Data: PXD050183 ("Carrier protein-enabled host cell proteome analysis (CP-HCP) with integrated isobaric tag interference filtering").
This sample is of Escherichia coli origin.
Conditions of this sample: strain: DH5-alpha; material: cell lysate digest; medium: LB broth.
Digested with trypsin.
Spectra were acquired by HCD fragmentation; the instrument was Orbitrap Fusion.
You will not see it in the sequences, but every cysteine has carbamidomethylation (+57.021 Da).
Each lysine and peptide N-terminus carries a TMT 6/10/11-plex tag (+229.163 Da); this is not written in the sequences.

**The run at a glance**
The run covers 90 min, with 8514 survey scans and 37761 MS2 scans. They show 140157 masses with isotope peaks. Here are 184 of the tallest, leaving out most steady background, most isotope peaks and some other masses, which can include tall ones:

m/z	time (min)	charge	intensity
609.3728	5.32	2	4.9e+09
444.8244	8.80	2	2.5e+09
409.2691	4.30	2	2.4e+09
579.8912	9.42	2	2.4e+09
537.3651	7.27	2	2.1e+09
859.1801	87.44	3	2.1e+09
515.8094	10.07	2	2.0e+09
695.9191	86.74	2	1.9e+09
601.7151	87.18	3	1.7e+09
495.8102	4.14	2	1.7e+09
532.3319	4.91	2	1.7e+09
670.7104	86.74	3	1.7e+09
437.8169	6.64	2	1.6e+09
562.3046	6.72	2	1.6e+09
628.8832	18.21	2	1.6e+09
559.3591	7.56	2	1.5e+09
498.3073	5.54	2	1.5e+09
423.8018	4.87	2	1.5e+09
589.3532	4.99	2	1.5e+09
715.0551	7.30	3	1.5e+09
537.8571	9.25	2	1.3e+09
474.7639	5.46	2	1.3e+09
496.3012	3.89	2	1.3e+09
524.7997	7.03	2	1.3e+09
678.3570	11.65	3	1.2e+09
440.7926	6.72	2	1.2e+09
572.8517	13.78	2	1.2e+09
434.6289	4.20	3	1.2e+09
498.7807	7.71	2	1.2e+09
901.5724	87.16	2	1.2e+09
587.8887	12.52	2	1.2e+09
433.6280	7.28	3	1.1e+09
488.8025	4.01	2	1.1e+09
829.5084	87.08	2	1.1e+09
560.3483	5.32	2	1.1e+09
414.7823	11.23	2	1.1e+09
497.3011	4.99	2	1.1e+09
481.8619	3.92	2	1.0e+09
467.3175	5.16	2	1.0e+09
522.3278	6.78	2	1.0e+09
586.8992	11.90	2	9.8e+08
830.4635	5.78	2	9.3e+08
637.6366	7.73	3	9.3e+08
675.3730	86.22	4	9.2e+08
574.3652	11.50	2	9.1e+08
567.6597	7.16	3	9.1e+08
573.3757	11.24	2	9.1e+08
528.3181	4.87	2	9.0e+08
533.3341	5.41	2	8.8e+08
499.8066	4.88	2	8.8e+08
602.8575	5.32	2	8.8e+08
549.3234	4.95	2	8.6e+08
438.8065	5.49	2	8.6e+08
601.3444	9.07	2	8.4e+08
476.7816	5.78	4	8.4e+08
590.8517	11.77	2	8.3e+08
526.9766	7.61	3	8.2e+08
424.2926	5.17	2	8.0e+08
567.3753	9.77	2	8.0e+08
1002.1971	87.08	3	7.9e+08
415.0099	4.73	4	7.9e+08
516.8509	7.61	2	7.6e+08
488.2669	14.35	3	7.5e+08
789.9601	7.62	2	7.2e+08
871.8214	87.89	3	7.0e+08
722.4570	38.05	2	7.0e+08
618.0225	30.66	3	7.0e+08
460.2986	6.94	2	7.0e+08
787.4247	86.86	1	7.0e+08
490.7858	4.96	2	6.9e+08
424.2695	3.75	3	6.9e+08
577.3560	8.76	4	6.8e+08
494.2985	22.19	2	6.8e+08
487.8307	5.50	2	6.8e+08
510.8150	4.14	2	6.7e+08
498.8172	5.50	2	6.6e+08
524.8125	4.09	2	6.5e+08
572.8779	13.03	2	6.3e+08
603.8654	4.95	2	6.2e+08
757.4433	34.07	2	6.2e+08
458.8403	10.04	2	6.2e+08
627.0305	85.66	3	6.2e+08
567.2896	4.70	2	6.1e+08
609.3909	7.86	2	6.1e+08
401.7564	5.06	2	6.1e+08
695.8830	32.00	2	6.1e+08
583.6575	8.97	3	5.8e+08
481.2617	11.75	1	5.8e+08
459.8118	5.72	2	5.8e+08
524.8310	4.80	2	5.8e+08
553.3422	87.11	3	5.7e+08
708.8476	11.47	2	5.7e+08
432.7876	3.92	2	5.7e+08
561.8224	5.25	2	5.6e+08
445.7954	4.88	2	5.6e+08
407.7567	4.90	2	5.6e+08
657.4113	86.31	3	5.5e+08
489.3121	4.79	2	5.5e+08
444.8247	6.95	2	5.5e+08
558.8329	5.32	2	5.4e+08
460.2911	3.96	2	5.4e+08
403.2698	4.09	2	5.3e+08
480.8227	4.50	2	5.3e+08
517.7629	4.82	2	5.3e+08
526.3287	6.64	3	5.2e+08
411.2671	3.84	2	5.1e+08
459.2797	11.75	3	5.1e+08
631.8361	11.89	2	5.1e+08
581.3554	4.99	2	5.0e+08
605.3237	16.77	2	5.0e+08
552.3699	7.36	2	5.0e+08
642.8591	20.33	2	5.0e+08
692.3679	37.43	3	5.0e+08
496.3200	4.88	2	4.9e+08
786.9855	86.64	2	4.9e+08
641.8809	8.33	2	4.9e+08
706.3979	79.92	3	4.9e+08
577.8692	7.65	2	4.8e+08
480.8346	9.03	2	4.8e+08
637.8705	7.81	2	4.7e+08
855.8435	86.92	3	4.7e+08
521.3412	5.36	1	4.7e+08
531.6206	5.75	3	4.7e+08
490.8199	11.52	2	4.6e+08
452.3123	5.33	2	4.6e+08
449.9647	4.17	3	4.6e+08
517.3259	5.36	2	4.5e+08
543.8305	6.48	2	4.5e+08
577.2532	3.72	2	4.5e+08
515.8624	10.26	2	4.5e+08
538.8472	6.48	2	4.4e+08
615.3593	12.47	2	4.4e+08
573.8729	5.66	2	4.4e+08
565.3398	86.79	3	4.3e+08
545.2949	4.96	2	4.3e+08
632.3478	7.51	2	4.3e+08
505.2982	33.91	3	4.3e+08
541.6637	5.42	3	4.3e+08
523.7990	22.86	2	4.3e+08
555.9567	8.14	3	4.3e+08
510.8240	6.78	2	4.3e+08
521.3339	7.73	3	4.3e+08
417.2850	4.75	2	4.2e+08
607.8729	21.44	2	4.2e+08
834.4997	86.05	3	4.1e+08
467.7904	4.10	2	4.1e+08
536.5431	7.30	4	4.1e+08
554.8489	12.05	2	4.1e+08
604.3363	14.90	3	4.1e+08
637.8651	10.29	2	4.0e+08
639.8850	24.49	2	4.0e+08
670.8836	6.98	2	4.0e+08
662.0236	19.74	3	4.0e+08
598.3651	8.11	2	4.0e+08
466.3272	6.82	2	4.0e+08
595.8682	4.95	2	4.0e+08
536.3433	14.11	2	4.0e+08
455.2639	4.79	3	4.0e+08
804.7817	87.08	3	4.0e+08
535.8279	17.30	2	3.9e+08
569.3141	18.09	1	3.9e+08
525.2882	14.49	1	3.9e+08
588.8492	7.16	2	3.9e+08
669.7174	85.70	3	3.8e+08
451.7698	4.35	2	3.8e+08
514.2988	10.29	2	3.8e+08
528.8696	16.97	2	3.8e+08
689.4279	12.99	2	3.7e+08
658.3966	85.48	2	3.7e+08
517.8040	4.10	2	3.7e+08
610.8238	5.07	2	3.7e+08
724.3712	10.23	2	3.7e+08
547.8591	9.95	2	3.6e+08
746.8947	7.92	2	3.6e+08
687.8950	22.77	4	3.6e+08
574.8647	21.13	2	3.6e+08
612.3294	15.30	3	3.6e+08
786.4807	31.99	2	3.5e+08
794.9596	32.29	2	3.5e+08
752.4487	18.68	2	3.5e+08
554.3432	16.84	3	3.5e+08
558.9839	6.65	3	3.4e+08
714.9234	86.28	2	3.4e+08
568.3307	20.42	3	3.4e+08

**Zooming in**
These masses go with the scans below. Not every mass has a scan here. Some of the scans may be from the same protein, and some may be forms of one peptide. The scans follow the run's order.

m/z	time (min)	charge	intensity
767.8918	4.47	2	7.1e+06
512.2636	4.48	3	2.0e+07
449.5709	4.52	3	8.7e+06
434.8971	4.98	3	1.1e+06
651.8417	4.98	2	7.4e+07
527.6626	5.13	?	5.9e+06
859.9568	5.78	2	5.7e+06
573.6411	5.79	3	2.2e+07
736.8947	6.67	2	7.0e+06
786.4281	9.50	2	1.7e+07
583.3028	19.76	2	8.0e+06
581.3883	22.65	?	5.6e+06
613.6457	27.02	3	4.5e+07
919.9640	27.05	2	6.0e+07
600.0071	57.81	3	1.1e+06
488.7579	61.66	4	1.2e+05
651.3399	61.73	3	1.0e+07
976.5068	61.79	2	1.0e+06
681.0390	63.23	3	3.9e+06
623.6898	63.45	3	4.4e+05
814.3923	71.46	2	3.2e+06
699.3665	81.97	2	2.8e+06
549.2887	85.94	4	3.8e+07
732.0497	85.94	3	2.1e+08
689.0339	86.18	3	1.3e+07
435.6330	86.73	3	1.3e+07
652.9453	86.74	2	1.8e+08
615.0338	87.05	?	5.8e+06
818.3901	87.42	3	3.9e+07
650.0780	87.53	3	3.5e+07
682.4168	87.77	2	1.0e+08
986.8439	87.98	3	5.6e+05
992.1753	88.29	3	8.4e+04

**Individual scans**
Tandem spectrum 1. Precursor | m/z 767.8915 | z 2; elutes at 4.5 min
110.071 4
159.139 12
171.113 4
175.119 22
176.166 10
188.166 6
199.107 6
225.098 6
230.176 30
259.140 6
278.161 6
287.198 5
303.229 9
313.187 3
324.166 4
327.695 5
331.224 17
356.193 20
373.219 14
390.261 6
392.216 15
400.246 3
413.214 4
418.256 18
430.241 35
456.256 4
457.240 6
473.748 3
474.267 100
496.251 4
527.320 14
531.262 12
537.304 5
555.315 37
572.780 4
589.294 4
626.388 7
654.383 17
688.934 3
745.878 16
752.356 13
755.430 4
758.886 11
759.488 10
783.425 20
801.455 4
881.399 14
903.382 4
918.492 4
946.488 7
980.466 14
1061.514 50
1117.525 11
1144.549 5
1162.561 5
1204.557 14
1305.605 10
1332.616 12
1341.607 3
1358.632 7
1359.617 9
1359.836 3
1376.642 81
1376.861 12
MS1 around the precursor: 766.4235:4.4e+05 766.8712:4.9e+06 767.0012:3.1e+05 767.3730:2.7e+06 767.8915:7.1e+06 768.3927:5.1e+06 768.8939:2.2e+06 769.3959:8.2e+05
Assignments:
- y1 +R, 175.119
- y3 +PT, 373.219
- y4 +T, 474.267
- y5 +D, 589.294
- y6 +Y, 752.356
- y7 +E, 881.399
- y8 +V, 980.466
- y9 +H, 1117.525
- y10 +S, 1204.557
- b1 +T, 331.224
- b2 +S, 418.256
- b3 +H, 555.315
- b4 +V, 654.383
- b5 +E, 783.425
- b5^2, 392.216
- b6 +Y, 946.488
- b6^2, 473.748
- b7 +D, 1061.514
- b7^2, 531.262
- b8 +T, 1162.561
- y2-NH3, 259.140
- y3-NH3, 356.193
- y4-H2O, 456.256
- y4-NH3, 457.240
- b2-H2O, 400.246
- b3-H2O, 537.304
- b8-H2O, 1144.549
- b8-H2O^2, 572.780
- a1, 303.229
- a2, 390.261
- a3, 527.320
- a4, 626.388
- a5, 755.430
- a6, 918.492
- prec-H2O^2, 758.886
- TP-CO internal, 171.113
- TP internal, 199.107
- SH internal, 225.098
- SHV internal, 324.166
- immonium H, 110.071
First choice: TSHVEYDTPTR - 0.99

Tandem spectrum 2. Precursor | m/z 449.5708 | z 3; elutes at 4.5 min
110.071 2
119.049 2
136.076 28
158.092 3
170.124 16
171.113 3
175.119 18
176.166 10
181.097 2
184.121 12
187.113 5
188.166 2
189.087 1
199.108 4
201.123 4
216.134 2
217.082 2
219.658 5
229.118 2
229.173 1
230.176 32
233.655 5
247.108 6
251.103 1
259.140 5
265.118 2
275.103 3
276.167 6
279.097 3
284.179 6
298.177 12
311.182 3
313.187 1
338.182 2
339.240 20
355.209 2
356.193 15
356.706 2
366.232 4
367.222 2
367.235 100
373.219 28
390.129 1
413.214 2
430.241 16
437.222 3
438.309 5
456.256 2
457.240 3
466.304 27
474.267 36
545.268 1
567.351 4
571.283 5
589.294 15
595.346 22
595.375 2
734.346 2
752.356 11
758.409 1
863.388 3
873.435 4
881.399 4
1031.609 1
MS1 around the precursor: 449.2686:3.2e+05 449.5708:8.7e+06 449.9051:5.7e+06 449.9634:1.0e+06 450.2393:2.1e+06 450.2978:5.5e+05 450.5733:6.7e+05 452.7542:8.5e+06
Relative to scan 1, the neutral mass is about 188.08 Da lighter. Shared peaks include scan 1's y1, y3, y4, y5, y6 and y7. Shifted by that mass, divided by the ion's charge: that scan's b3 to 367.235 (b1 here), b4 to 466.304 (b2 here), b5 to 595.346 (b3 here), b5^2 to 298.177 (b3^2 here), b6 to 758.409 (b4 here).
Assignments:
- y1 +R, 175.119
- y2 +T, 276.167
- y3 +P, 373.219
- y3^2, 187.113
- y4 +T, 474.267
- y5 +D, 589.294
- y6 +Y, 752.356
- y7 +E, 881.399
- b1 +H, 367.235
- b1^2, 184.121
- b2 +V, 466.304
- b2^2, 233.655
- b3 +E, 595.346
- b3^2, 298.177
- b4 +Y, 758.409
- b5 +D, 873.435
- b5^2, 437.222
- y1-NH3, 158.092
- y2-NH3, 259.140
- y3-H2O, 355.209
- y3-NH3, 356.193
- y4-H2O, 456.256
- y4-NH3, 457.240
- y5-H2O, 571.283
- y6-H2O, 734.346
- y7-H2O, 863.388
- a1, 339.240
- a2, 438.309
- a3, 567.351
- TP-CO internal, 171.113
- TP-H2O internal, 181.097
- DT-CO internal, 189.087
- TP internal, 199.108
- VE-CO internal, 201.123
- DT internal, 217.082
- VE internal, 229.118
- YD-CO internal, 251.103
- YD internal, 279.097
- immonium H, 110.071
- immonium Y, 136.076
First choice: HVEYDTPTR - 0.99

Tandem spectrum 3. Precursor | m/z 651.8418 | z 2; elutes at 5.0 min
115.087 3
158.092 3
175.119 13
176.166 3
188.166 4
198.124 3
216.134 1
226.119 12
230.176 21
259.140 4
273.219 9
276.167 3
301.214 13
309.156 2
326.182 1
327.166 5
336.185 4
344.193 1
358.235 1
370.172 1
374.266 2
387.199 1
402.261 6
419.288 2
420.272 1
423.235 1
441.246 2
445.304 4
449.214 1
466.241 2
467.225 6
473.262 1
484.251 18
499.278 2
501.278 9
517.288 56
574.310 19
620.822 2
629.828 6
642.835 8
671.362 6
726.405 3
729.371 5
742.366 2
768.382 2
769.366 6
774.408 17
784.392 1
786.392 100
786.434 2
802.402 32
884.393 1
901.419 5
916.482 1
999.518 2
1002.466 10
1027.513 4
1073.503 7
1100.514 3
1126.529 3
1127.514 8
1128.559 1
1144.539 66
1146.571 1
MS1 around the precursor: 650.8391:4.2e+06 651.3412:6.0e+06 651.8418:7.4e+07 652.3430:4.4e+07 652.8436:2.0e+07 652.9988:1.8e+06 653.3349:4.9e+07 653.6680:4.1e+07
Assignments:
- y1 +R, 175.119
- y2 +T, 276.167
- y4 +PQ, 501.278
- y6 +PM, 729.371
- y7 +G, 786.392
- y8 +D, 901.419
- y9 +T, 1002.466
- b2 +AT, 402.261
- b3 +D, 517.288
- b4 +G, 574.310
- b5 +P, 671.362
- b6 +M, 802.402
- b8 +PQ, 1027.513
- b9 +T, 1128.559
- y1-NH3, 158.092
- y2-NH3, 259.140
- y3-NH3, 387.199
- y4-NH3, 484.251
- y7-H2O, 768.382
- y7-NH3, 769.366
- y8-NH3, 884.393
- b3-H2O, 499.278
- b6-H2O, 784.392
- a2, 374.266
- a6, 774.408
- a8, 999.518
- prec-H2O^2, 642.835
- PQ-CO internal, 198.124
- PQ internal, 226.119
- PQT-H2O internal, 309.156
- PQT internal, 327.166
First choice: ATDGPMPQTR - 0.99

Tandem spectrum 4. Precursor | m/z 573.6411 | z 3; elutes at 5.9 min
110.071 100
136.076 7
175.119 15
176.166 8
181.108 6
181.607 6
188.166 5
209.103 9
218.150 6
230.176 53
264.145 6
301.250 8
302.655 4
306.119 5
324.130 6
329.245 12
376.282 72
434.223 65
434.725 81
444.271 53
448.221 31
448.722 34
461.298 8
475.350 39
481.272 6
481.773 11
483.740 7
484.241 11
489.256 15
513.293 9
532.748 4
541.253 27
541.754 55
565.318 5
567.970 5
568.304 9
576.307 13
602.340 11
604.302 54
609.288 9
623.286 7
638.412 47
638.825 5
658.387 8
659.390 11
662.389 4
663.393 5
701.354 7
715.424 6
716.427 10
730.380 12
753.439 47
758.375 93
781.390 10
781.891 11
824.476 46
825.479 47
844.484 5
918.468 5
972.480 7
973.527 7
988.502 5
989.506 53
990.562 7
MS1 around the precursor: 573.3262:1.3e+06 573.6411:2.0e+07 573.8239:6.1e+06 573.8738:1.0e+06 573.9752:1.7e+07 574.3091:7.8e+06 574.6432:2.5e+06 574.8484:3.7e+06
Assignments:
- y1 +K, 376.282
- y2 +V, 475.350
- y3 +Y, 638.412
- y4 +D, 753.439
- y5 +A, 824.476
- y6^2 +H, 481.272
- b1 +V, 329.245
- b2 +D, 444.271
- b3 +C, 604.302
- b4 +P, 701.354
- b5 +G, 758.375
- b6^2 +H, 448.221
- b7^2 +A, 483.740
- b8^2 +D, 541.253
- a3, 576.307
- a5, 730.380
- prec-NH3^3, 567.970
- HA-CO internal, 181.108
- HA internal, 209.103
- HAD internal, 324.130
- immonium H, 110.071
- immonium Y, 136.076
- b6^2 M+1, 448.722
- prec-NH3^3 M+1, 568.304
- y5 M+1, 825.479
First choice: VDCPGHADYVK - 0.99

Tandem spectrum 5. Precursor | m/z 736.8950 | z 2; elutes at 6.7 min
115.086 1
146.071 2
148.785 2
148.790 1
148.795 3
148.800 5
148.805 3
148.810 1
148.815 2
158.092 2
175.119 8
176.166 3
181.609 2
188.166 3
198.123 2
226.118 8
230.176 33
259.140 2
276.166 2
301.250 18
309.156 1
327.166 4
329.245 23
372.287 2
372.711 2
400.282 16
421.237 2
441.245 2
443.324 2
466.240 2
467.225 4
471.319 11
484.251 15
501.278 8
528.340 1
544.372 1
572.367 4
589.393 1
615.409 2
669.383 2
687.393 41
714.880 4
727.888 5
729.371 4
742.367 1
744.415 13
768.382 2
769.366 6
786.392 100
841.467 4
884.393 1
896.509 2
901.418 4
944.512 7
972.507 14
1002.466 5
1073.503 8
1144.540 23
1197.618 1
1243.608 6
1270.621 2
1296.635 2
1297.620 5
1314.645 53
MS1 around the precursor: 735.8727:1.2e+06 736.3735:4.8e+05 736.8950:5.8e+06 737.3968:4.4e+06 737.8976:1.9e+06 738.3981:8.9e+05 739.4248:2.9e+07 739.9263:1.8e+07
Compared with scan 3, the neutral mass is about 170.11 Da heavier. Recurring here: that scan's y1, y2, y4, y6, y7, y8 and y9. Moved by the same mass: that scan's b2 to 572.367 (b4 here), b3 to 687.393 (b5 here), b4 to 744.415 (b6 here), b5 to 841.467 (b7 here), b6 to 972.507 (b8 here).
Assignments:
- y1 +R, 175.119
- y2 +T, 276.166
- y4 +PQ, 501.278
- y6 +PM, 729.371
- y7 +G, 786.392
- y8 +D, 901.418
- y9 +T, 1002.466
- y10 +A, 1073.503
- y11 +A, 1144.540
- b1 +V, 329.245
- b2 +A, 400.282
- b3 +A, 471.319
- b4 +T, 572.367
- b5 +D, 687.393
- b6 +G, 744.415
- b7 +P, 841.467
- b8 +M, 972.507
- b10 +PQ, 1197.618
- y1-NH3, 158.092
- y2-NH3, 259.140
- y4-NH3, 484.251
- y7-H2O, 768.382
- y7-NH3, 769.366
- y8-NH3, 884.393
- b5-H2O, 669.383
- a2, 372.287
- a3, 443.324
- a8, 944.512
- prec-H2O^2, 727.888
- PQ-CO internal, 198.123
- PQ internal, 226.118
- PQT-H2O internal, 309.156
- PQT internal, 327.166
First choice: VAATDGPMPQTR - 0.99

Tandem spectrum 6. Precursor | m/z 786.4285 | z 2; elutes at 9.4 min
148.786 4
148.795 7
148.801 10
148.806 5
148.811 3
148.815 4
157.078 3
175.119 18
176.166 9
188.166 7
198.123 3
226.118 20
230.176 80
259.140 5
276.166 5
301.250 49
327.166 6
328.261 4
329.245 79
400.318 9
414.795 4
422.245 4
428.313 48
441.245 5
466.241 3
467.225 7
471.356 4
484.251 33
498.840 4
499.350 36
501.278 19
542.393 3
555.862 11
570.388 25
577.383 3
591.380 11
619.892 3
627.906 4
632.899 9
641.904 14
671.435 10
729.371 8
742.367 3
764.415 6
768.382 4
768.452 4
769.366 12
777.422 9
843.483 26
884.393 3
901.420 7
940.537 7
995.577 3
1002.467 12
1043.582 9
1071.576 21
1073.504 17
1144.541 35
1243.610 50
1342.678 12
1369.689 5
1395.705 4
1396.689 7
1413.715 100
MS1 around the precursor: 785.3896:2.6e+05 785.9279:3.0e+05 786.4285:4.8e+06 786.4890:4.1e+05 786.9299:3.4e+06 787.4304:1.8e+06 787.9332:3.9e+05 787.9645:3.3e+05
Against scan 5, this peptide measures about 99.07 Da heavier. Recurring here: that scan's y1, y2, y4, y6, y8, y9, y10 and y11. Shifted by that mass: scan 5's b4 to 671.435 (b5 here), b6 to 843.483 (b7 here), b7 to 940.537 (b8 here), b8 to 1071.576 (b9 here).
Assignments:
- y1 +R, 175.119
- y2 +T, 276.166
- y4 +PQ, 501.278
- y6 +PM, 729.371
- y8 +DG, 901.420
- y9 +T, 1002.467
- y10 +A, 1073.504
- y11 +A, 1144.541
- y12 +V, 1243.610
- b5, 671.435
- b7 +DG, 843.483
- b8 +P, 940.537
- b9 +M, 1071.576
- y2-NH3, 259.140
- y4-NH3, 484.251
- y7-H2O, 768.382
- y7-NH3, 769.366
- y8-NH3, 884.393
- b6-H2O, 768.452
- a9, 1043.582
- prec-H2O^2, 777.422
- PQ-CO internal, 198.123
- PQ internal, 226.118
- PQT internal, 327.166
First choice: VVAATDGPMPQTR - 0.99

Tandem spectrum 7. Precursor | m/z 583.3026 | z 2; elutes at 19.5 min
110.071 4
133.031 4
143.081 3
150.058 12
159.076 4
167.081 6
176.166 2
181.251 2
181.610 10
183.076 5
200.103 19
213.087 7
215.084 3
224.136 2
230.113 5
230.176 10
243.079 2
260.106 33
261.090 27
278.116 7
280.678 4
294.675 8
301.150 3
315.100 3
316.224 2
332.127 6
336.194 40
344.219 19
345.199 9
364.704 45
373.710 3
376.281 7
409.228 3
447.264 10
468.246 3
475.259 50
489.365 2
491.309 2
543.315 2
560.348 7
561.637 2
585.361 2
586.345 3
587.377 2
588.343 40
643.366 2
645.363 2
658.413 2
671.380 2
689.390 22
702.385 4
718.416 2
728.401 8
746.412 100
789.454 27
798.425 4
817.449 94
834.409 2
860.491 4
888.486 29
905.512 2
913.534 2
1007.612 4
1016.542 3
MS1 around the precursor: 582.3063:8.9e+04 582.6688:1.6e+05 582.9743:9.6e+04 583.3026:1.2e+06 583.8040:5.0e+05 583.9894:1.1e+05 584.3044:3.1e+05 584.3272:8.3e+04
Assignments:
- y1 +M, 150.058
- y2 +Q, 278.116
- b1 +N, 344.219
- b2 +M, 475.259
- b3 +I, 588.343
- b4 +T, 689.390
- b5 +G, 746.412
- b6 +A, 817.449
- b7 +A, 888.486
- b8 +Q, 1016.542
- y2-H2O, 260.106
- y2-NH3, 261.090
- y3-NH3, 332.127
- b4-H2O, 671.380
- b5-H2O, 728.401
- a1, 316.224
- a2, 447.264
- a3, 560.348
- a5, 718.416
- a6, 789.454
- a7, 860.491
- AA internal, 143.081
- TG internal, 159.076
- AQ internal, 200.103
- TGA internal, 230.113
- TGAA internal, 301.150
First choice: NMITGAAQM - 0.99

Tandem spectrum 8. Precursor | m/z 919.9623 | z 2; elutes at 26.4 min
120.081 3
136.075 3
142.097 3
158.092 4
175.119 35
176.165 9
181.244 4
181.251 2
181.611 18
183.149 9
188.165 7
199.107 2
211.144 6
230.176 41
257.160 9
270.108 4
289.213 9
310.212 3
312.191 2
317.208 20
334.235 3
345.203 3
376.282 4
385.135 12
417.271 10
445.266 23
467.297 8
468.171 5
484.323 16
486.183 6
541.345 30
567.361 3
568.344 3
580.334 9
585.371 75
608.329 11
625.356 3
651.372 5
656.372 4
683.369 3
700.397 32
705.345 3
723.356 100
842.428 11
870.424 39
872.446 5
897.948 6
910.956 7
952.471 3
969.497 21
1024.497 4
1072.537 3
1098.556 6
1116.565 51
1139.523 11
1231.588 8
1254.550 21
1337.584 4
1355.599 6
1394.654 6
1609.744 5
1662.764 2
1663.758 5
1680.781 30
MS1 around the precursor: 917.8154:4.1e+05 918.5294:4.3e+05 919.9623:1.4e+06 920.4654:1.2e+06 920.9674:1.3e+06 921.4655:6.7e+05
Assignments:
- y1 +R, 175.119
- y4 +PIV, 484.323
- y5 +T, 585.371
- y6 +D, 700.397
- y8 +GD, 872.446
- y9 +P, 969.497
- y10 +F, 1116.565
- y11 +D, 1231.588
- y12 +Y, 1394.654
- b1 +S, 317.208
- b2 +Q, 445.266
- b3 +Y, 608.329
- b4 +D, 723.356
- b5 +F, 870.424
- b7 +PG, 1024.497
- b8 +D, 1139.523
- b9 +D, 1254.550
- b10 +T, 1355.599
- y1-NH3, 158.092
- y2-NH3, 257.160
- y4-NH3, 467.297
- y5-H2O, 567.361
- y5-NH3, 568.344
- y6-NH3, 683.369
- y9-NH3, 952.471
- y10-H2O, 1098.556
- b4-H2O, 705.345
- b10-H2O, 1337.584
- a1, 289.213
- a2, 417.271
- a3, 580.334
- a5, 842.428
- prec-H2O^2, 910.956
- PI-CO internal, 183.149
- TP internal, 199.107
- PI internal, 211.144
- PGD internal, 270.108
- PIV internal, 310.212
- TPI internal, 312.191
- PGDD internal, 385.135
- PGDDT internal, 486.183
- immonium F, 120.081
- immonium Y, 136.075
First choice: SQYDFPGDDTPIVR - 0.99

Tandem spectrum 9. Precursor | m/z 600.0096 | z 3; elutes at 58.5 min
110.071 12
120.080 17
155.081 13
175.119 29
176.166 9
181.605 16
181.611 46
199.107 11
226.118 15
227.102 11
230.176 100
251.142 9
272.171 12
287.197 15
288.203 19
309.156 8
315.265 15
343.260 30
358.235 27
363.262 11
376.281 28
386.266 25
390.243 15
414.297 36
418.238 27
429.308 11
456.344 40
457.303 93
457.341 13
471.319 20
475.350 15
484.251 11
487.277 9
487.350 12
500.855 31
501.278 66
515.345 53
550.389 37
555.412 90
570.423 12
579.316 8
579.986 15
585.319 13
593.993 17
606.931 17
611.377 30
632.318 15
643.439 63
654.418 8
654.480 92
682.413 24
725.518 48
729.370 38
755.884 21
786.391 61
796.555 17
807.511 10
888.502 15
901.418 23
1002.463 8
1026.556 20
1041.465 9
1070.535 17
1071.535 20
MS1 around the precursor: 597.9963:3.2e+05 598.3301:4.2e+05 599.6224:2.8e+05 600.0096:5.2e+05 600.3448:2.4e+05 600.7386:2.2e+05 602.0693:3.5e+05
Relative to scan 6, the neutral mass is about 226.16 Da heavier. The peaks in common include scan 6's y1, y4, y6, y8 and y9.
Assignments:
- y1 +R, 175.119
- y4 +PQT, 501.278
- y4^2, 251.142
- y5 +M, 632.318
- y6 +P, 729.370
- y7 +G, 786.391
- y8 +D, 901.418
- y9 +T, 1002.463
- b1 +I, 343.260
- b2 +L, 456.344
- b3 +V, 555.412
- b4 +V, 654.480
- b5 +A, 725.518
- b6 +A, 796.555
- y4-NH3, 484.251
- a1, 315.265
First choice: ILVVAATDGPMPQTR - 0.99

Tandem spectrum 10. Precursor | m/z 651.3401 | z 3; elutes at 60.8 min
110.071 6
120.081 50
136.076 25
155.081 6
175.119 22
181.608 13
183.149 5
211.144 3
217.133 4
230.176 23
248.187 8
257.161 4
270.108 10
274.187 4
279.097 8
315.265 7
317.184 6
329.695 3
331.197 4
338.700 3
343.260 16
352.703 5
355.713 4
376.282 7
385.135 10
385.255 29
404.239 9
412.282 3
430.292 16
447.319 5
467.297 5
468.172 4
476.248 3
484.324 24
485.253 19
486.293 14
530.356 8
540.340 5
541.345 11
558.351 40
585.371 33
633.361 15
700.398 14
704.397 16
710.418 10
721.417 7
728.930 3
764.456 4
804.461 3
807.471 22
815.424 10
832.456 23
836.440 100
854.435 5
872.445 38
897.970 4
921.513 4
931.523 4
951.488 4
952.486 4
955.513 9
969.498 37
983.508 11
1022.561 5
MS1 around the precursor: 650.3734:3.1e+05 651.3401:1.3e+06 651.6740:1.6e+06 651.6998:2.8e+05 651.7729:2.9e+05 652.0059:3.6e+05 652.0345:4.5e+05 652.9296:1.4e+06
Relative to scan 8, this peptide measures about 113.09 Da heavier. Shared peaks include scan 8's y1, y4, y5, y6, y8 and y9. Shifted by that mass: that scan's b4 to 836.440 (b5 here), b5 to 983.508 (b6 here).
Assignments:
- y1 +R, 175.119
- y2 +V, 274.187
- y4 +PI, 484.324
- y5 +T, 585.371
- y6 +D, 700.398
- y7 +D, 815.424
- y8 +G, 872.445
- y9 +P, 969.498
- y9^2, 485.253
- b5, 836.440
- b6 +F, 983.508
- y2-NH3, 257.161
- y4-NH3, 467.297
- y8-H2O, 854.435
- y9-H2O, 951.488
- y9-H2O^2, 476.248
- a6, 955.513
- PG internal, 155.081
- PI-CO internal, 183.149
- PI internal, 211.144
- PGD internal, 270.108
- YD internal, 279.097
- PGDD internal, 385.135
- immonium F, 120.081
- immonium Y, 136.076
- y9-H2O M+1, 952.486
First choice: LSQYDFPGDDTPIVR - 0.99

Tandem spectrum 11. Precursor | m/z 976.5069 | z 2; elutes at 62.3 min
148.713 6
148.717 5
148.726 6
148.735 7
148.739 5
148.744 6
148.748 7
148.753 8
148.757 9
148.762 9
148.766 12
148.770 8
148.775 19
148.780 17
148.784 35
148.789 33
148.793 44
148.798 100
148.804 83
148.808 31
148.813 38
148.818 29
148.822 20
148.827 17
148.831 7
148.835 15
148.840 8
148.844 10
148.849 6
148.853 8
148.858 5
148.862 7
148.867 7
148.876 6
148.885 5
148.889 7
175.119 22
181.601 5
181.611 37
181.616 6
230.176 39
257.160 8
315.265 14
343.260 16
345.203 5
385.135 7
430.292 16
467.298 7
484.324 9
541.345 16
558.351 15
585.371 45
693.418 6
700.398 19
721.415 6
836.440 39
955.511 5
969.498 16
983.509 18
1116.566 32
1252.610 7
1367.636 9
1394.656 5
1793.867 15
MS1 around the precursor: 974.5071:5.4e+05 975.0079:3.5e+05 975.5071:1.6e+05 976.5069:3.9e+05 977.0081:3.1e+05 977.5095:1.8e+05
Same neutral mass as scan 10, in a different charge state, but 2 min later. Recurring here: that scan's b5, b6, y1, y4, y5, y6 and y9.
Assignments:
- y1 +R, 175.119
- y4 +PIV, 484.324
- y5 +T, 585.371
- y6 +D, 700.398
- y9 +PGD, 969.498
- y10 +F, 1116.566
- y12 +YD, 1394.656
- b1 +L, 343.260
- b2 +S, 430.292
- b3 +Q, 558.351
- b4 +Y, 721.415
- b5 +D, 836.440
- b6 +F, 983.509
- b9 +PGD, 1252.610
- b10 +D, 1367.636
- y2-NH3, 257.160
- y4-NH3, 467.298
- a1, 315.265
- a4, 693.418
- a6, 955.511
- PGDD internal, 385.135
First choice: LSQYDFPGDDTPIVR - 0.99

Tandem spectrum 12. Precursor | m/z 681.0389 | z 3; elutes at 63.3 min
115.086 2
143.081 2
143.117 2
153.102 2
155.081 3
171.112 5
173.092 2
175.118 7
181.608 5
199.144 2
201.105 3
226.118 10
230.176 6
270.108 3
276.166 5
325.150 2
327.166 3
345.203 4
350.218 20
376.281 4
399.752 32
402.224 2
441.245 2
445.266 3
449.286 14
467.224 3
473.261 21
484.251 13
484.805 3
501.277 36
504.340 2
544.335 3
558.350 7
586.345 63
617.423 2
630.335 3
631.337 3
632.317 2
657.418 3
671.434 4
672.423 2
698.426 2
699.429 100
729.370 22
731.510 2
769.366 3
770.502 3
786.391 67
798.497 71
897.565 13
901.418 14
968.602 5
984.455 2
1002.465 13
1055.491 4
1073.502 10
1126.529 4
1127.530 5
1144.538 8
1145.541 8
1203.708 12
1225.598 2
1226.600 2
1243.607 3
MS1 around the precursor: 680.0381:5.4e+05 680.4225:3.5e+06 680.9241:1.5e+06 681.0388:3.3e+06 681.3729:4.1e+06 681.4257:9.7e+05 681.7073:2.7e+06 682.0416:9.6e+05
Against scan 9, the neutral mass is about 243.09 Da heavier. Recurring here: scan 9's y1, y4, y5, y6, y7, y8 and y9. Moved by the same mass: that scan's b2 to 699.429 (b5 here), b3 to 798.497 (b6 here), b4 to 897.565 (b7 here), b5 to 968.602 (b8 here).
Assignments:
- y1 +R, 175.118
- y2 +T, 276.166
- y4 +PQ, 501.277
- y5 +M, 632.317
- y6 +P, 729.370
- y7 +G, 786.391
- y8 +D, 901.418
- y9 +T, 1002.465
- y10 +A, 1073.502
- y11 +A, 1144.538
- y12 +V, 1243.607
- b5, 699.429
- b6 +V, 798.497
- b7 +V, 897.565
- b8 +A, 968.602
- y4-NH3, 484.251
- y7-NH3, 769.366
- y9-H2O, 984.455
- y10-H2O, 1055.491
- y11-H2O, 1126.529
- y12-H2O, 1225.598
- AA-CO internal, 115.086
- AA internal, 143.081
- VA-CO internal, 143.117
- GP internal, 155.081
- VA internal, 171.112
- AT internal, 173.092
- VV internal, 199.144
- PQ internal, 226.118
- DGP internal, 270.108
- PQT internal, 327.166
- y11-H2O M+1, 1127.530
- y11 M+1, 1145.541
- y12-H2O M+1, 1226.600
First choice: DGAILVVAATDGPMPQTR - 0.99

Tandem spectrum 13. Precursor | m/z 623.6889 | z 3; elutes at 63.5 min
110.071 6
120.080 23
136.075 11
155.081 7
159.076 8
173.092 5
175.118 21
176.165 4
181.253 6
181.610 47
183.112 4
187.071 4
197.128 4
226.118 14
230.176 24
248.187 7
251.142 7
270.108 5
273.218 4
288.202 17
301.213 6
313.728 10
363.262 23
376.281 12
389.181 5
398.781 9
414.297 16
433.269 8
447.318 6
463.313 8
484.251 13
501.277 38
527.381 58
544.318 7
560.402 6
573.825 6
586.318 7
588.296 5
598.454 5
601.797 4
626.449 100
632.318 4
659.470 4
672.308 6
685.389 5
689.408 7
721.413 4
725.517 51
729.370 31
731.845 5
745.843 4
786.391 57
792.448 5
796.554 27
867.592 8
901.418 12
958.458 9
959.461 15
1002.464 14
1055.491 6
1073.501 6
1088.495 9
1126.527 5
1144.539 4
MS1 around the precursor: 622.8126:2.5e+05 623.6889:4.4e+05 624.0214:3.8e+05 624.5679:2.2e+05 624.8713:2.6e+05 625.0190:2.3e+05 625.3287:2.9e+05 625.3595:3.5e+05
Relative to scan 9, this peptide measures about 71.04 Da heavier. The peaks in common include that scan's y1, y4, y4^2, y5, y6, y7, y8 and y9. Shifted by that mass: that scan's b3 to 626.449 (b4 here), b4 to 725.517 (b5 here), b5 to 796.554 (b6 here), b6 to 867.592 (b7 here).
Assignments:
- y1 +R, 175.118
- y4 +PQT, 501.277
- y4^2, 251.142
- y5 +M, 632.318
- y6 +P, 729.370
- y7 +G, 786.391
- y8 +D, 901.418
- y9 +T, 1002.464
- y10 +A, 1073.501
- y11 +A, 1144.539
- b4, 626.449
- b5 +V, 725.517
- b6 +A, 796.554
- b7 +A, 867.592
- y4-NH3, 484.251
- y10-H2O, 1055.491
- y11-H2O, 1126.527
- GP internal, 155.081
- AT internal, 173.092
- PQ internal, 226.118
- DGP internal, 270.108
First choice: AILVVAATDGPMPQTR - 0.99

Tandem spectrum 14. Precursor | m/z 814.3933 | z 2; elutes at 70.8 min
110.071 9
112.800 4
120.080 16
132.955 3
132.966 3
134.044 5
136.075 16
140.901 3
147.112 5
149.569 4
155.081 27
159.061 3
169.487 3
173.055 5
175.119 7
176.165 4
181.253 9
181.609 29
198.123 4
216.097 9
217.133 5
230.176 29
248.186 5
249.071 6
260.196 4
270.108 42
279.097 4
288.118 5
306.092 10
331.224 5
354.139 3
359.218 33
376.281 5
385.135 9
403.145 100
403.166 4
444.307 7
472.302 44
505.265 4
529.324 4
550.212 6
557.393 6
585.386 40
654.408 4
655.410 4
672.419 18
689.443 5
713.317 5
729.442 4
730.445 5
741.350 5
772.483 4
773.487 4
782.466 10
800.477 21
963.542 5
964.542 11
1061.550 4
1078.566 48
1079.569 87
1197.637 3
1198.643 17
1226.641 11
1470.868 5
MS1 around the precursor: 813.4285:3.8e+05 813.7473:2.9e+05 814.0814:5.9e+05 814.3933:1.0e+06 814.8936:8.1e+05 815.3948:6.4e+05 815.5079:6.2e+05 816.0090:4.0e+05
Assignments:
- y1 +D, 134.044
- y2 +D, 249.071
- y3 +G, 306.092
- y4 +P, 403.145
- y5 +F, 550.212
- b1 +E, 359.218
- b2 +L, 472.302
- b3 +L, 585.386
- b4 +S, 672.419
- b5 +Q, 800.477
- b6 +Y, 963.542
- b7 +D, 1078.566
- y4-H2O, 385.135
- b4-H2O, 654.408
- b5-H2O, 782.466
- b7-NH3, 1061.550
- a1, 331.224
- a2, 444.307
- a3, 557.393
- a5, 772.483
- PG internal, 155.081
- GD internal, 173.055
- SQ internal, 216.097
- PGD internal, 270.108
- YD internal, 279.097
- immonium F, 120.080
- immonium Y, 136.075
First choice: ELLSQYDFPGDD - 0.99

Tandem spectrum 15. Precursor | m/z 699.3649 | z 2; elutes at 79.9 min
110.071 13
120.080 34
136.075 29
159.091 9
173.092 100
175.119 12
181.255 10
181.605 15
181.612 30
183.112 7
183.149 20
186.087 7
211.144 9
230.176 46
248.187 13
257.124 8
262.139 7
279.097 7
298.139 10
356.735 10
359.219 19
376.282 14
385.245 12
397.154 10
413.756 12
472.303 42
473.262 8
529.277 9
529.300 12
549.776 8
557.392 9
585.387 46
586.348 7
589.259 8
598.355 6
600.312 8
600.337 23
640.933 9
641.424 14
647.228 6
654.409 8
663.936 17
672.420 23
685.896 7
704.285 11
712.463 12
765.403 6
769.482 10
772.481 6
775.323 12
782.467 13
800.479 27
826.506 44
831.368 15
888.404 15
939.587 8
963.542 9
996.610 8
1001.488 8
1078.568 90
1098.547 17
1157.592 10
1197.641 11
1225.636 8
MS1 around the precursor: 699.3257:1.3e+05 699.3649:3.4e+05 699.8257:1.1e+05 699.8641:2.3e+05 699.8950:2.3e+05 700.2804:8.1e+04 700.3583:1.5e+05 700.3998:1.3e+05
Against scan 14, the neutral mass is about 230.06 Da lighter. Shared peaks include scan 14's b1, b2, b3, b4, b5, b6 and b7. Shifted by that mass: that scan's y4 to 173.092 (y2 here).
Assignments:
- y2 +PG, 173.092
- b1 +E, 359.219
- b2 +L, 472.303
- b3 +L, 585.387
- b4 +S, 672.420
- b5 +Q, 800.479
- b6 +Y, 963.542
- b7 +D, 1078.568
- b8 +F, 1225.636
- b4-H2O, 654.409
- b5-H2O, 782.467
- a3, 557.392
- a5, 772.481
- a8, 1197.641
- immonium F, 120.080
- immonium Y, 136.075
First choice: ELLSQYDFPG - 0.99

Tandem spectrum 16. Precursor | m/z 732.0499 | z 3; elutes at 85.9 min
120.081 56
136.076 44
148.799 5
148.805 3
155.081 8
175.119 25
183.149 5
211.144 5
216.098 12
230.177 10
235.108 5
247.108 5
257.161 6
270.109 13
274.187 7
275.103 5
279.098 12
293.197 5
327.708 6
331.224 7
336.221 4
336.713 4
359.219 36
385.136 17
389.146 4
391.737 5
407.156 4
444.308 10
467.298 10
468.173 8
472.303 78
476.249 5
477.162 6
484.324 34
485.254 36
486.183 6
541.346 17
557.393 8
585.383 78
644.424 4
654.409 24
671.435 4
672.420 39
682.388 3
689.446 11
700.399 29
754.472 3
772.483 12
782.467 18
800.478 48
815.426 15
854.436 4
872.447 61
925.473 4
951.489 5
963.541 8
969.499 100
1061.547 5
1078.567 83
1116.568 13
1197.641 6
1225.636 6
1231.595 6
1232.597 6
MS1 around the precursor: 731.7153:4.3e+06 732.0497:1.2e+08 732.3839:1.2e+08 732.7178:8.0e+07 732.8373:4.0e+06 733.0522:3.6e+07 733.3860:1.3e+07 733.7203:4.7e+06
Relative to scan 11, this peptide measures about 242.13 Da heavier. Recurring here: that scan's y1, y4, y6, y9 and y10. Shifted by that mass: scan 11's b1 to 585.383 (b3 here), b2 to 672.420 (b4 here), b3 to 800.478 (b5 here), b4 to 963.541 (b6 here), b5 to 1078.567 (b7 here).
Assignments:
- y1 +R, 175.119
- y2 +V, 274.187
- y4 +PI, 484.324
- y6 +DT, 700.399
- y7 +D, 815.426
- y8 +G, 872.447
- y9 +P, 969.499
- y9^2, 485.254
- y10 +F, 1116.568
- y11 +D, 1231.595
- b3 +ELL, 585.383
- b4 +S, 672.420
- b5 +Q, 800.478
- b6 +Y, 963.541
- b7 +D, 1078.567
- b8 +F, 1225.636
- y2-NH3, 257.161
- y4-NH3, 467.298
- y6-H2O, 682.388
- y8-H2O, 854.436
- y9-H2O, 951.489
- y9-H2O^2, 476.249
- b4-H2O, 654.409
- b5-H2O, 782.467
- a8, 1197.641
- PG internal, 155.081
- PI-CO internal, 183.149
- PI internal, 211.144
- SQ internal, 216.098
- PGD internal, 270.109
- YD internal, 279.098
- PGDD internal, 385.136
- QYD internal, 407.156
- PGDDT internal, 486.183
- immonium F, 120.081
- immonium Y, 136.076
- y11 M+1, 1232.597
First choice: ELLSQYDFPGDDTPIVR - 0.99

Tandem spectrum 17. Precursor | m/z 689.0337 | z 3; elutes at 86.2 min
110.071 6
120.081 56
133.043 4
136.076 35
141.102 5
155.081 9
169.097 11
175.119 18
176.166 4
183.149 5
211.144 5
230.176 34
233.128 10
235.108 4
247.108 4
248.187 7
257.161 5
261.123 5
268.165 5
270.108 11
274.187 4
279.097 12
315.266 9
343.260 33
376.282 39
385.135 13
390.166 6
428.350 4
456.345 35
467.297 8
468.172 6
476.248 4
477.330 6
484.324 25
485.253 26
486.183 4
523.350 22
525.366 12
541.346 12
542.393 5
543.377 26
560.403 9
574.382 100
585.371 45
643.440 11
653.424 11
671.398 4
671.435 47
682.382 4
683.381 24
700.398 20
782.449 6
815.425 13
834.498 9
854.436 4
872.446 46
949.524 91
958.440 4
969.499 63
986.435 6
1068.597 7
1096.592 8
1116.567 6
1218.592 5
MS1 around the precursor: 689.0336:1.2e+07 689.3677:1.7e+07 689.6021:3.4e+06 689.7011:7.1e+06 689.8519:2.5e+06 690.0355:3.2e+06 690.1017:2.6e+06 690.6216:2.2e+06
Relative to scan 11, this peptide measures about 113.08 Da heavier. Recurring here: scan 11's y1, y4, y5, y6, y9 and y10. Moved by the same mass: scan 11's b3 to 671.435 (b4 here), b4 to 834.498 (b5 here), b5 to 949.524 (b6 here), b6 to 1096.592 (b7 here).
Assignments:
- y1 +R, 175.119
- y2 +V, 274.187
- y4 +PI, 484.324
- y5 +T, 585.371
- y6 +D, 700.398
- y7 +D, 815.425
- y8 +G, 872.446
- y9 +P, 969.499
- y9^2, 485.253
- y10 +F, 1116.567
- b4, 671.435
- b5 +Y, 834.498
- b6 +D, 949.524
- b7 +F, 1096.592
- y2-NH3, 257.161
- y4-NH3, 467.297
- y6-H2O, 682.382
- y8-H2O, 854.436
- y9-H2O^2, 476.248
- b4-H2O, 653.424
- a7, 1068.597
- PG internal, 155.081
- PI-CO internal, 183.149
- PI internal, 211.144
- PGD internal, 270.108
- YD internal, 279.097
- PGDD internal, 385.135
- PGDDT internal, 486.183
- immonium F, 120.081
- immonium Y, 136.076
First choice: LLSQYDFPGDDTPIVR - 0.99

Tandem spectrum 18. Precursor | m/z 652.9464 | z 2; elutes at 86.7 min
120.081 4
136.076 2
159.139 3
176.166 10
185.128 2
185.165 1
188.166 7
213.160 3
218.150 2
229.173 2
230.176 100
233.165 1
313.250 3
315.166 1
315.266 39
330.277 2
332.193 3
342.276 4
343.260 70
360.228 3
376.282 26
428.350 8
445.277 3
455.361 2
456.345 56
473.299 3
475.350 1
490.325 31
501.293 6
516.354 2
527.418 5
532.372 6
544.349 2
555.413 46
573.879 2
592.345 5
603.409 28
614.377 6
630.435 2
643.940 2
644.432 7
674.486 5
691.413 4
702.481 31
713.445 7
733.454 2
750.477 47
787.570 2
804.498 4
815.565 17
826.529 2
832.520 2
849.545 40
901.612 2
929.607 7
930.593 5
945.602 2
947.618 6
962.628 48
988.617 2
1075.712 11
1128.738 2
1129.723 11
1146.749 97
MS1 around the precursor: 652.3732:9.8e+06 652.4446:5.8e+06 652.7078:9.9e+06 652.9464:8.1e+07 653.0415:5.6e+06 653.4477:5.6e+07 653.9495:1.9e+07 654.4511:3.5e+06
Assignments:
- y1 +K, 376.282
- y2 +N, 490.325
- y3 +L, 603.409
- y4 +F, 750.477
- y5 +V, 849.545
- y6 +I, 962.628
- b1 +I, 343.260
- b2 +I, 456.345
- b3 +V, 555.413
- b4 +F, 702.481
- b5 +L, 815.565
- b6 +N, 929.607
- y2-NH3, 473.299
- y4-NH3, 733.454
- y5-NH3, 832.520
- y6-NH3, 945.602
- a1, 315.266
- a2, 428.350
- a3, 527.418
- a4, 674.486
- a5, 787.570
- a6, 901.612
- prec-H2O^2, 643.940
- prec-NH3^2, 644.432
- IV-CO internal, 185.165
- IV internal, 213.160
- immonium F, 120.081
First choice: IIVFLNK - 0.99

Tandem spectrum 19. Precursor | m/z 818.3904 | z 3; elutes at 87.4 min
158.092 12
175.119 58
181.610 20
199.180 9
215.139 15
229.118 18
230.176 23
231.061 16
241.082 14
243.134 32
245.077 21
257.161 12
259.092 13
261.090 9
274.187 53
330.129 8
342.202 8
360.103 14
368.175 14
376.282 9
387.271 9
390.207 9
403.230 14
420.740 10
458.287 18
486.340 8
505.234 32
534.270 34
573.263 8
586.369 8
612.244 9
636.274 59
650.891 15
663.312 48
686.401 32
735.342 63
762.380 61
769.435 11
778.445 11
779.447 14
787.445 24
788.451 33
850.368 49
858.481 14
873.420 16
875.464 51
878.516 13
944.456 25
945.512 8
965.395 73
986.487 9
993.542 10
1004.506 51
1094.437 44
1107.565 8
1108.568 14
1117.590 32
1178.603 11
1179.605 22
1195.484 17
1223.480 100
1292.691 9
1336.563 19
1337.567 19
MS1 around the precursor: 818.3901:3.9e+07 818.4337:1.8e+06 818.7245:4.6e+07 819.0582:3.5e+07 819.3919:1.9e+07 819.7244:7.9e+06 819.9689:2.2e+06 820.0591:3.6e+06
Assignments:
- y1 +R, 175.119
- y2 +V, 274.187
- y3 +E, 403.230
- y4 +M, 534.270
- y5 +E, 663.312
- y6 +V, 762.380
- y7 +L, 875.464
- y8 +E, 1004.506
- y9 +L, 1117.590
- b1 +C, 390.207
- b2 +D, 505.234
- b3 +M, 636.274
- b4 +V, 735.342
- b5 +D, 850.368
- b6 +D, 965.395
- b7 +E, 1094.437
- b8 +E, 1223.480
- b9 +L, 1336.563
- y1-NH3, 158.092
- y2-NH3, 257.161
- y8-H2O, 986.487
- a8, 1195.484
- EL-CO internal, 215.139
- VE internal, 229.118
- DD internal, 231.061
- EE-H2O internal, 241.082
- EL internal, 243.134
- DE internal, 245.077
- EE internal, 259.092
- EM internal, 261.090
- VDD internal, 330.129
- ELV internal, 342.202
- DDE internal, 360.103
- b9 M+1, 1337.567
First choice: CDMVDDEELLELVEMEVR - 0.99

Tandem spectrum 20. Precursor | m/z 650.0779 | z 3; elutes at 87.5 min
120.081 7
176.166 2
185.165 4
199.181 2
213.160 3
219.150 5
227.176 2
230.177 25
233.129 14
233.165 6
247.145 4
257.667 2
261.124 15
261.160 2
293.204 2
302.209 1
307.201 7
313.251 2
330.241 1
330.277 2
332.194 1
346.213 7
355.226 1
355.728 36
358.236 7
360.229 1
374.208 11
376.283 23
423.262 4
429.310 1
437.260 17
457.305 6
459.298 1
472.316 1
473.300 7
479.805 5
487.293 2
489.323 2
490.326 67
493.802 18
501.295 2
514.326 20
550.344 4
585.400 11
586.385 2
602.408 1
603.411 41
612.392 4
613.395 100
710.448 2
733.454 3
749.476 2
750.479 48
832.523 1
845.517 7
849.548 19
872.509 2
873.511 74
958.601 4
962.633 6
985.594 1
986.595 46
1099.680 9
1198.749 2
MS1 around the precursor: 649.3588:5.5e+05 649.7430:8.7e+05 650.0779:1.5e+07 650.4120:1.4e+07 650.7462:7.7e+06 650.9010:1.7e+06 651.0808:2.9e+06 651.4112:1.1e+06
Compared with scan 18, this peptide measures about 643.33 Da heavier. The peaks in common include scan 18's y1, y2, y3, y4, y5 and y6. Moved by the same mass: that scan's b1 to 986.595 (b7 here), b2 to 1099.680 (b8 here), b3 to 1198.749 (b9 here).
Assignments:
- y1 +K, 376.283
- y2 +N, 490.326
- y3 +L, 603.411
- y3^2, 302.209
- y4 +F, 750.479
- y5 +V, 849.548
- y6 +I, 962.633
- b1 +Q, 358.236
- b2 +V, 457.305
- b3 +G, 514.326
- b4 +V, 613.395
- b5 +P, 710.448
- b6 +Y, 873.511
- b7 +I, 986.595
- b8 +I, 1099.680
- b9 +V, 1198.749
- y2-H2O, 472.316
- y2-NH3, 473.300
- y3-H2O, 585.400
- y3-NH3, 586.385
- y4-NH3, 733.454
- y5-NH3, 832.523
- a1, 330.241
- a2, 429.310
- a6, 845.517
- a7, 958.601
- IV-CO internal, 185.165
- II-CO internal, 199.181
- IV internal, 213.160
- VF-CO internal, 219.150
- II internal, 227.176
- VF internal, 247.145
- immonium F, 120.081
First choice: QVGVPYIIVFLNK - 0.99

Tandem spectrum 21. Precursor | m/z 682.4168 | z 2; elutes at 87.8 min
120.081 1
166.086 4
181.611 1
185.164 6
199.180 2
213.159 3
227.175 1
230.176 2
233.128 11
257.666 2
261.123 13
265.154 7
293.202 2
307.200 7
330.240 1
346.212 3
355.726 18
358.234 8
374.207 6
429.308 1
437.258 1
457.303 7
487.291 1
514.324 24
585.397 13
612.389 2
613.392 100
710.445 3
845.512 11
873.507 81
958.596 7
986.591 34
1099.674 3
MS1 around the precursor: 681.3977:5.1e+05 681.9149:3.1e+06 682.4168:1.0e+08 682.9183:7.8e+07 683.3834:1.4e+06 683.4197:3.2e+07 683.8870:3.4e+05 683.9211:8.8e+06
Relative to scan 20, this peptide measures about 584.39 Da lighter. Shared peaks include scan 20's b1, b2, b3, b4, b5, b6, b7 and b8. Shifted by that mass: that scan's y4 to 166.086 (y1 here), y5 to 265.154 (y2 here).
Assignments:
- y1 +F, 166.086
- y2 +V, 265.154
- b1 +Q, 358.234
- b2 +V, 457.303
- b3 +G, 514.324
- b4 +V, 613.392
- b5 +P, 710.445
- b6 +Y, 873.507
- b7 +I, 986.591
- b8 +I, 1099.674
- a1, 330.240
- a2, 429.308
- a4, 585.397
- a6, 845.512
- a7, 958.596
- IV-CO internal, 185.164
- II-CO internal, 199.180
- IV internal, 213.159
- II internal, 227.175
- PY-CO internal, 233.128
- PY internal, 261.123
- PYI internal, 374.207
- PYII internal, 487.291
- immonium F, 120.081
First choice: QVGVPYIIVF - 0.99

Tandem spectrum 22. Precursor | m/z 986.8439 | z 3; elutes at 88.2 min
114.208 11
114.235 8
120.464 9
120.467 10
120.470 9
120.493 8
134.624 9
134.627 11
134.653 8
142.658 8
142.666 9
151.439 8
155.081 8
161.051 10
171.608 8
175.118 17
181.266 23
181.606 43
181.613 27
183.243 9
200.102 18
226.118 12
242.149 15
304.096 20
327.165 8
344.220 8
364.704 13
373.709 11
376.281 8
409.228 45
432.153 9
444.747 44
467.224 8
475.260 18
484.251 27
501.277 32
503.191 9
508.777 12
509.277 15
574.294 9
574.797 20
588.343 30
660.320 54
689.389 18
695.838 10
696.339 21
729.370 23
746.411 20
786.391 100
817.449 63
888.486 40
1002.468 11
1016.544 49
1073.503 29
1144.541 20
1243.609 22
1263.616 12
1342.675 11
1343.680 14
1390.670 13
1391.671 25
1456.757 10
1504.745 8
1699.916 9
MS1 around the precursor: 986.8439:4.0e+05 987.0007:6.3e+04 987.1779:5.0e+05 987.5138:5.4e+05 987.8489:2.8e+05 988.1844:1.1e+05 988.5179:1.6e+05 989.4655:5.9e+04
Relative to scan 12, the neutral mass is about 917.41 Da heavier. Recurring here: scan 12's y1, y4, y6, y7, y9, y10, y11 and y12.
Assignments:
- y1 +R, 175.118
- y4 +PQT, 501.277
- y6 +PM, 729.370
- y7 +G, 786.391
- y9 +TD, 1002.468
- y10 +A, 1073.503
- y11 +A, 1144.541
- y12 +V, 1243.609
- y13 +V, 1342.675
- b1 +N, 344.220
- b2 +M, 475.260
- b3 +I, 588.343
- b4 +T, 689.389
- b5 +G, 746.411
- b6 +A, 817.449
- b7 +A, 888.486
- b8 +Q, 1016.544
- b12, 1390.670
- y4-NH3, 484.251
- GP internal, 155.081
- AQ internal, 200.102
- PQ internal, 226.118
- GAI internal, 242.149
- MDG internal, 304.096
- PQT internal, 327.165
- QMDG internal, 432.153
- y13 M+1, 1343.680
First choice: NMITGAAQMDGAILVVAATDGPMPQTR - 0.99

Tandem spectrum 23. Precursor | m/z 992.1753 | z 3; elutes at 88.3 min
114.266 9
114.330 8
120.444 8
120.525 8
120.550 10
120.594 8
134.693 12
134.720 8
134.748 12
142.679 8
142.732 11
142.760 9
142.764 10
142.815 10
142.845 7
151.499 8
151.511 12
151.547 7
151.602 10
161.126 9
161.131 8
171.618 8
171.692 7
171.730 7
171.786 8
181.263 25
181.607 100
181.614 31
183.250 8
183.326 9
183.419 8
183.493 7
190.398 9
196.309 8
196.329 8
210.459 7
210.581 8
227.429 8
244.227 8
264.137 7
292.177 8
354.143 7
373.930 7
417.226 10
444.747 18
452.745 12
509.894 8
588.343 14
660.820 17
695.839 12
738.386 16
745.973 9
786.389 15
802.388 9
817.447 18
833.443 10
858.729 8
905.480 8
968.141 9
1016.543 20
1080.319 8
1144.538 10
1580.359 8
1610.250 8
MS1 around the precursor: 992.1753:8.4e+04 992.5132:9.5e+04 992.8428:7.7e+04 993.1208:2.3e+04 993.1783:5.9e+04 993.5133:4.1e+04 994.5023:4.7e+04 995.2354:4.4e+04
Assignments:
- y7, 786.389
- y11, 1144.538
- b3 +NMI, 588.343
- b6 +TGA, 817.447
- b8 +AQ, 1016.543
First choice: NMITGAAQM[Oxidation]DGAILVVAATDGPMPQTR - 0.45; or NMITGAAQMDGAILVVAATDGPM[Oxidation]PQTR - 0.15
The peaks do not settle the modification site.

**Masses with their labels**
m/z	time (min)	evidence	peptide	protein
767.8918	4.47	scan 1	TSHVEYDTPTR	tufA
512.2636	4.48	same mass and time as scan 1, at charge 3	TSHVEYDTPTR	tufA
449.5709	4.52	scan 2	HVEYDTPTR	tufA
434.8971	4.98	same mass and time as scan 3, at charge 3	ATDGPMPQTR	tufA
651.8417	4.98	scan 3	ATDGPMPQTR	tufA
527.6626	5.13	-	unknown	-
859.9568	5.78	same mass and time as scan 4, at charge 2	VDCPGHADYVK	tufA
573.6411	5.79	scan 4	VDCPGHADYVK	tufA
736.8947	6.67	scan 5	VAATDGPMPQTR	tufA
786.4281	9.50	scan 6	VVAATDGPMPQTR	tufA
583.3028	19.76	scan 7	NMITGAAQM	tufA
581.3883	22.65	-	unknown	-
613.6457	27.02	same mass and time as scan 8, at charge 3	SQYDFPGDDTPIVR	tufA
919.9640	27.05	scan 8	SQYDFPGDDTPIVR	tufA
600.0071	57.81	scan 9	ILVVAATDGPMPQTR	tufA
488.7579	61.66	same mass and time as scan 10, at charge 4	LSQYDFPGDDTPIVR	tufA
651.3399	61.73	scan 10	LSQYDFPGDDTPIVR	tufA
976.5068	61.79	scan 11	LSQYDFPGDDTPIVR	tufA
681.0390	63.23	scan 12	DGAILVVAATDGPMPQTR	tufA
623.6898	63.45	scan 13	AILVVAATDGPMPQTR	tufA
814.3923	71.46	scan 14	ELLSQYDFPGDD	tufA
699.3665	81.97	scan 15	ELLSQYDFPG	tufA
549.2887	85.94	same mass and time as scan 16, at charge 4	ELLSQYDFPGDDTPIVR	tufA
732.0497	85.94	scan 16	ELLSQYDFPGDDTPIVR	tufA
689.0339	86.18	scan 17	LLSQYDFPGDDTPIVR	tufA
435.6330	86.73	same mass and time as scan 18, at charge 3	IIVFLNK	tufA (or a close relative)
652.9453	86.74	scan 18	IIVFLNK	tufA (or a close relative)
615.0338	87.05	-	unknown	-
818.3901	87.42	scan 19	CDMVDDEELLELVEMEVR	tufA
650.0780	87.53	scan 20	QVGVPYIIVFLNK	tufA
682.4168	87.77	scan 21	QVGVPYIIVF	tufA
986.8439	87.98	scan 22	NMITGAAQMDGAILVVAATDGPMPQTR	tufA
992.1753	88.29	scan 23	NMITGAAQM[Oxidation]DGAILVVAATDGPMPQTR (only a guess)	tufA, if the peptide is right

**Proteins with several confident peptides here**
- Scans 1, 2, 3, 4, 5, 6, 7, 8, 9, 10, 11, 12, 13, 14, 15, 16, 17, 18, 19, 20, 21 and 22: 21 peptides of Elongation factor Tu (tufA, P0A6N3). These scans cover residues 65-75, 80-117 and 125-172 of its 394 residues. 1 of the peptides could also come from a close relative. Scan 23 may belong here too.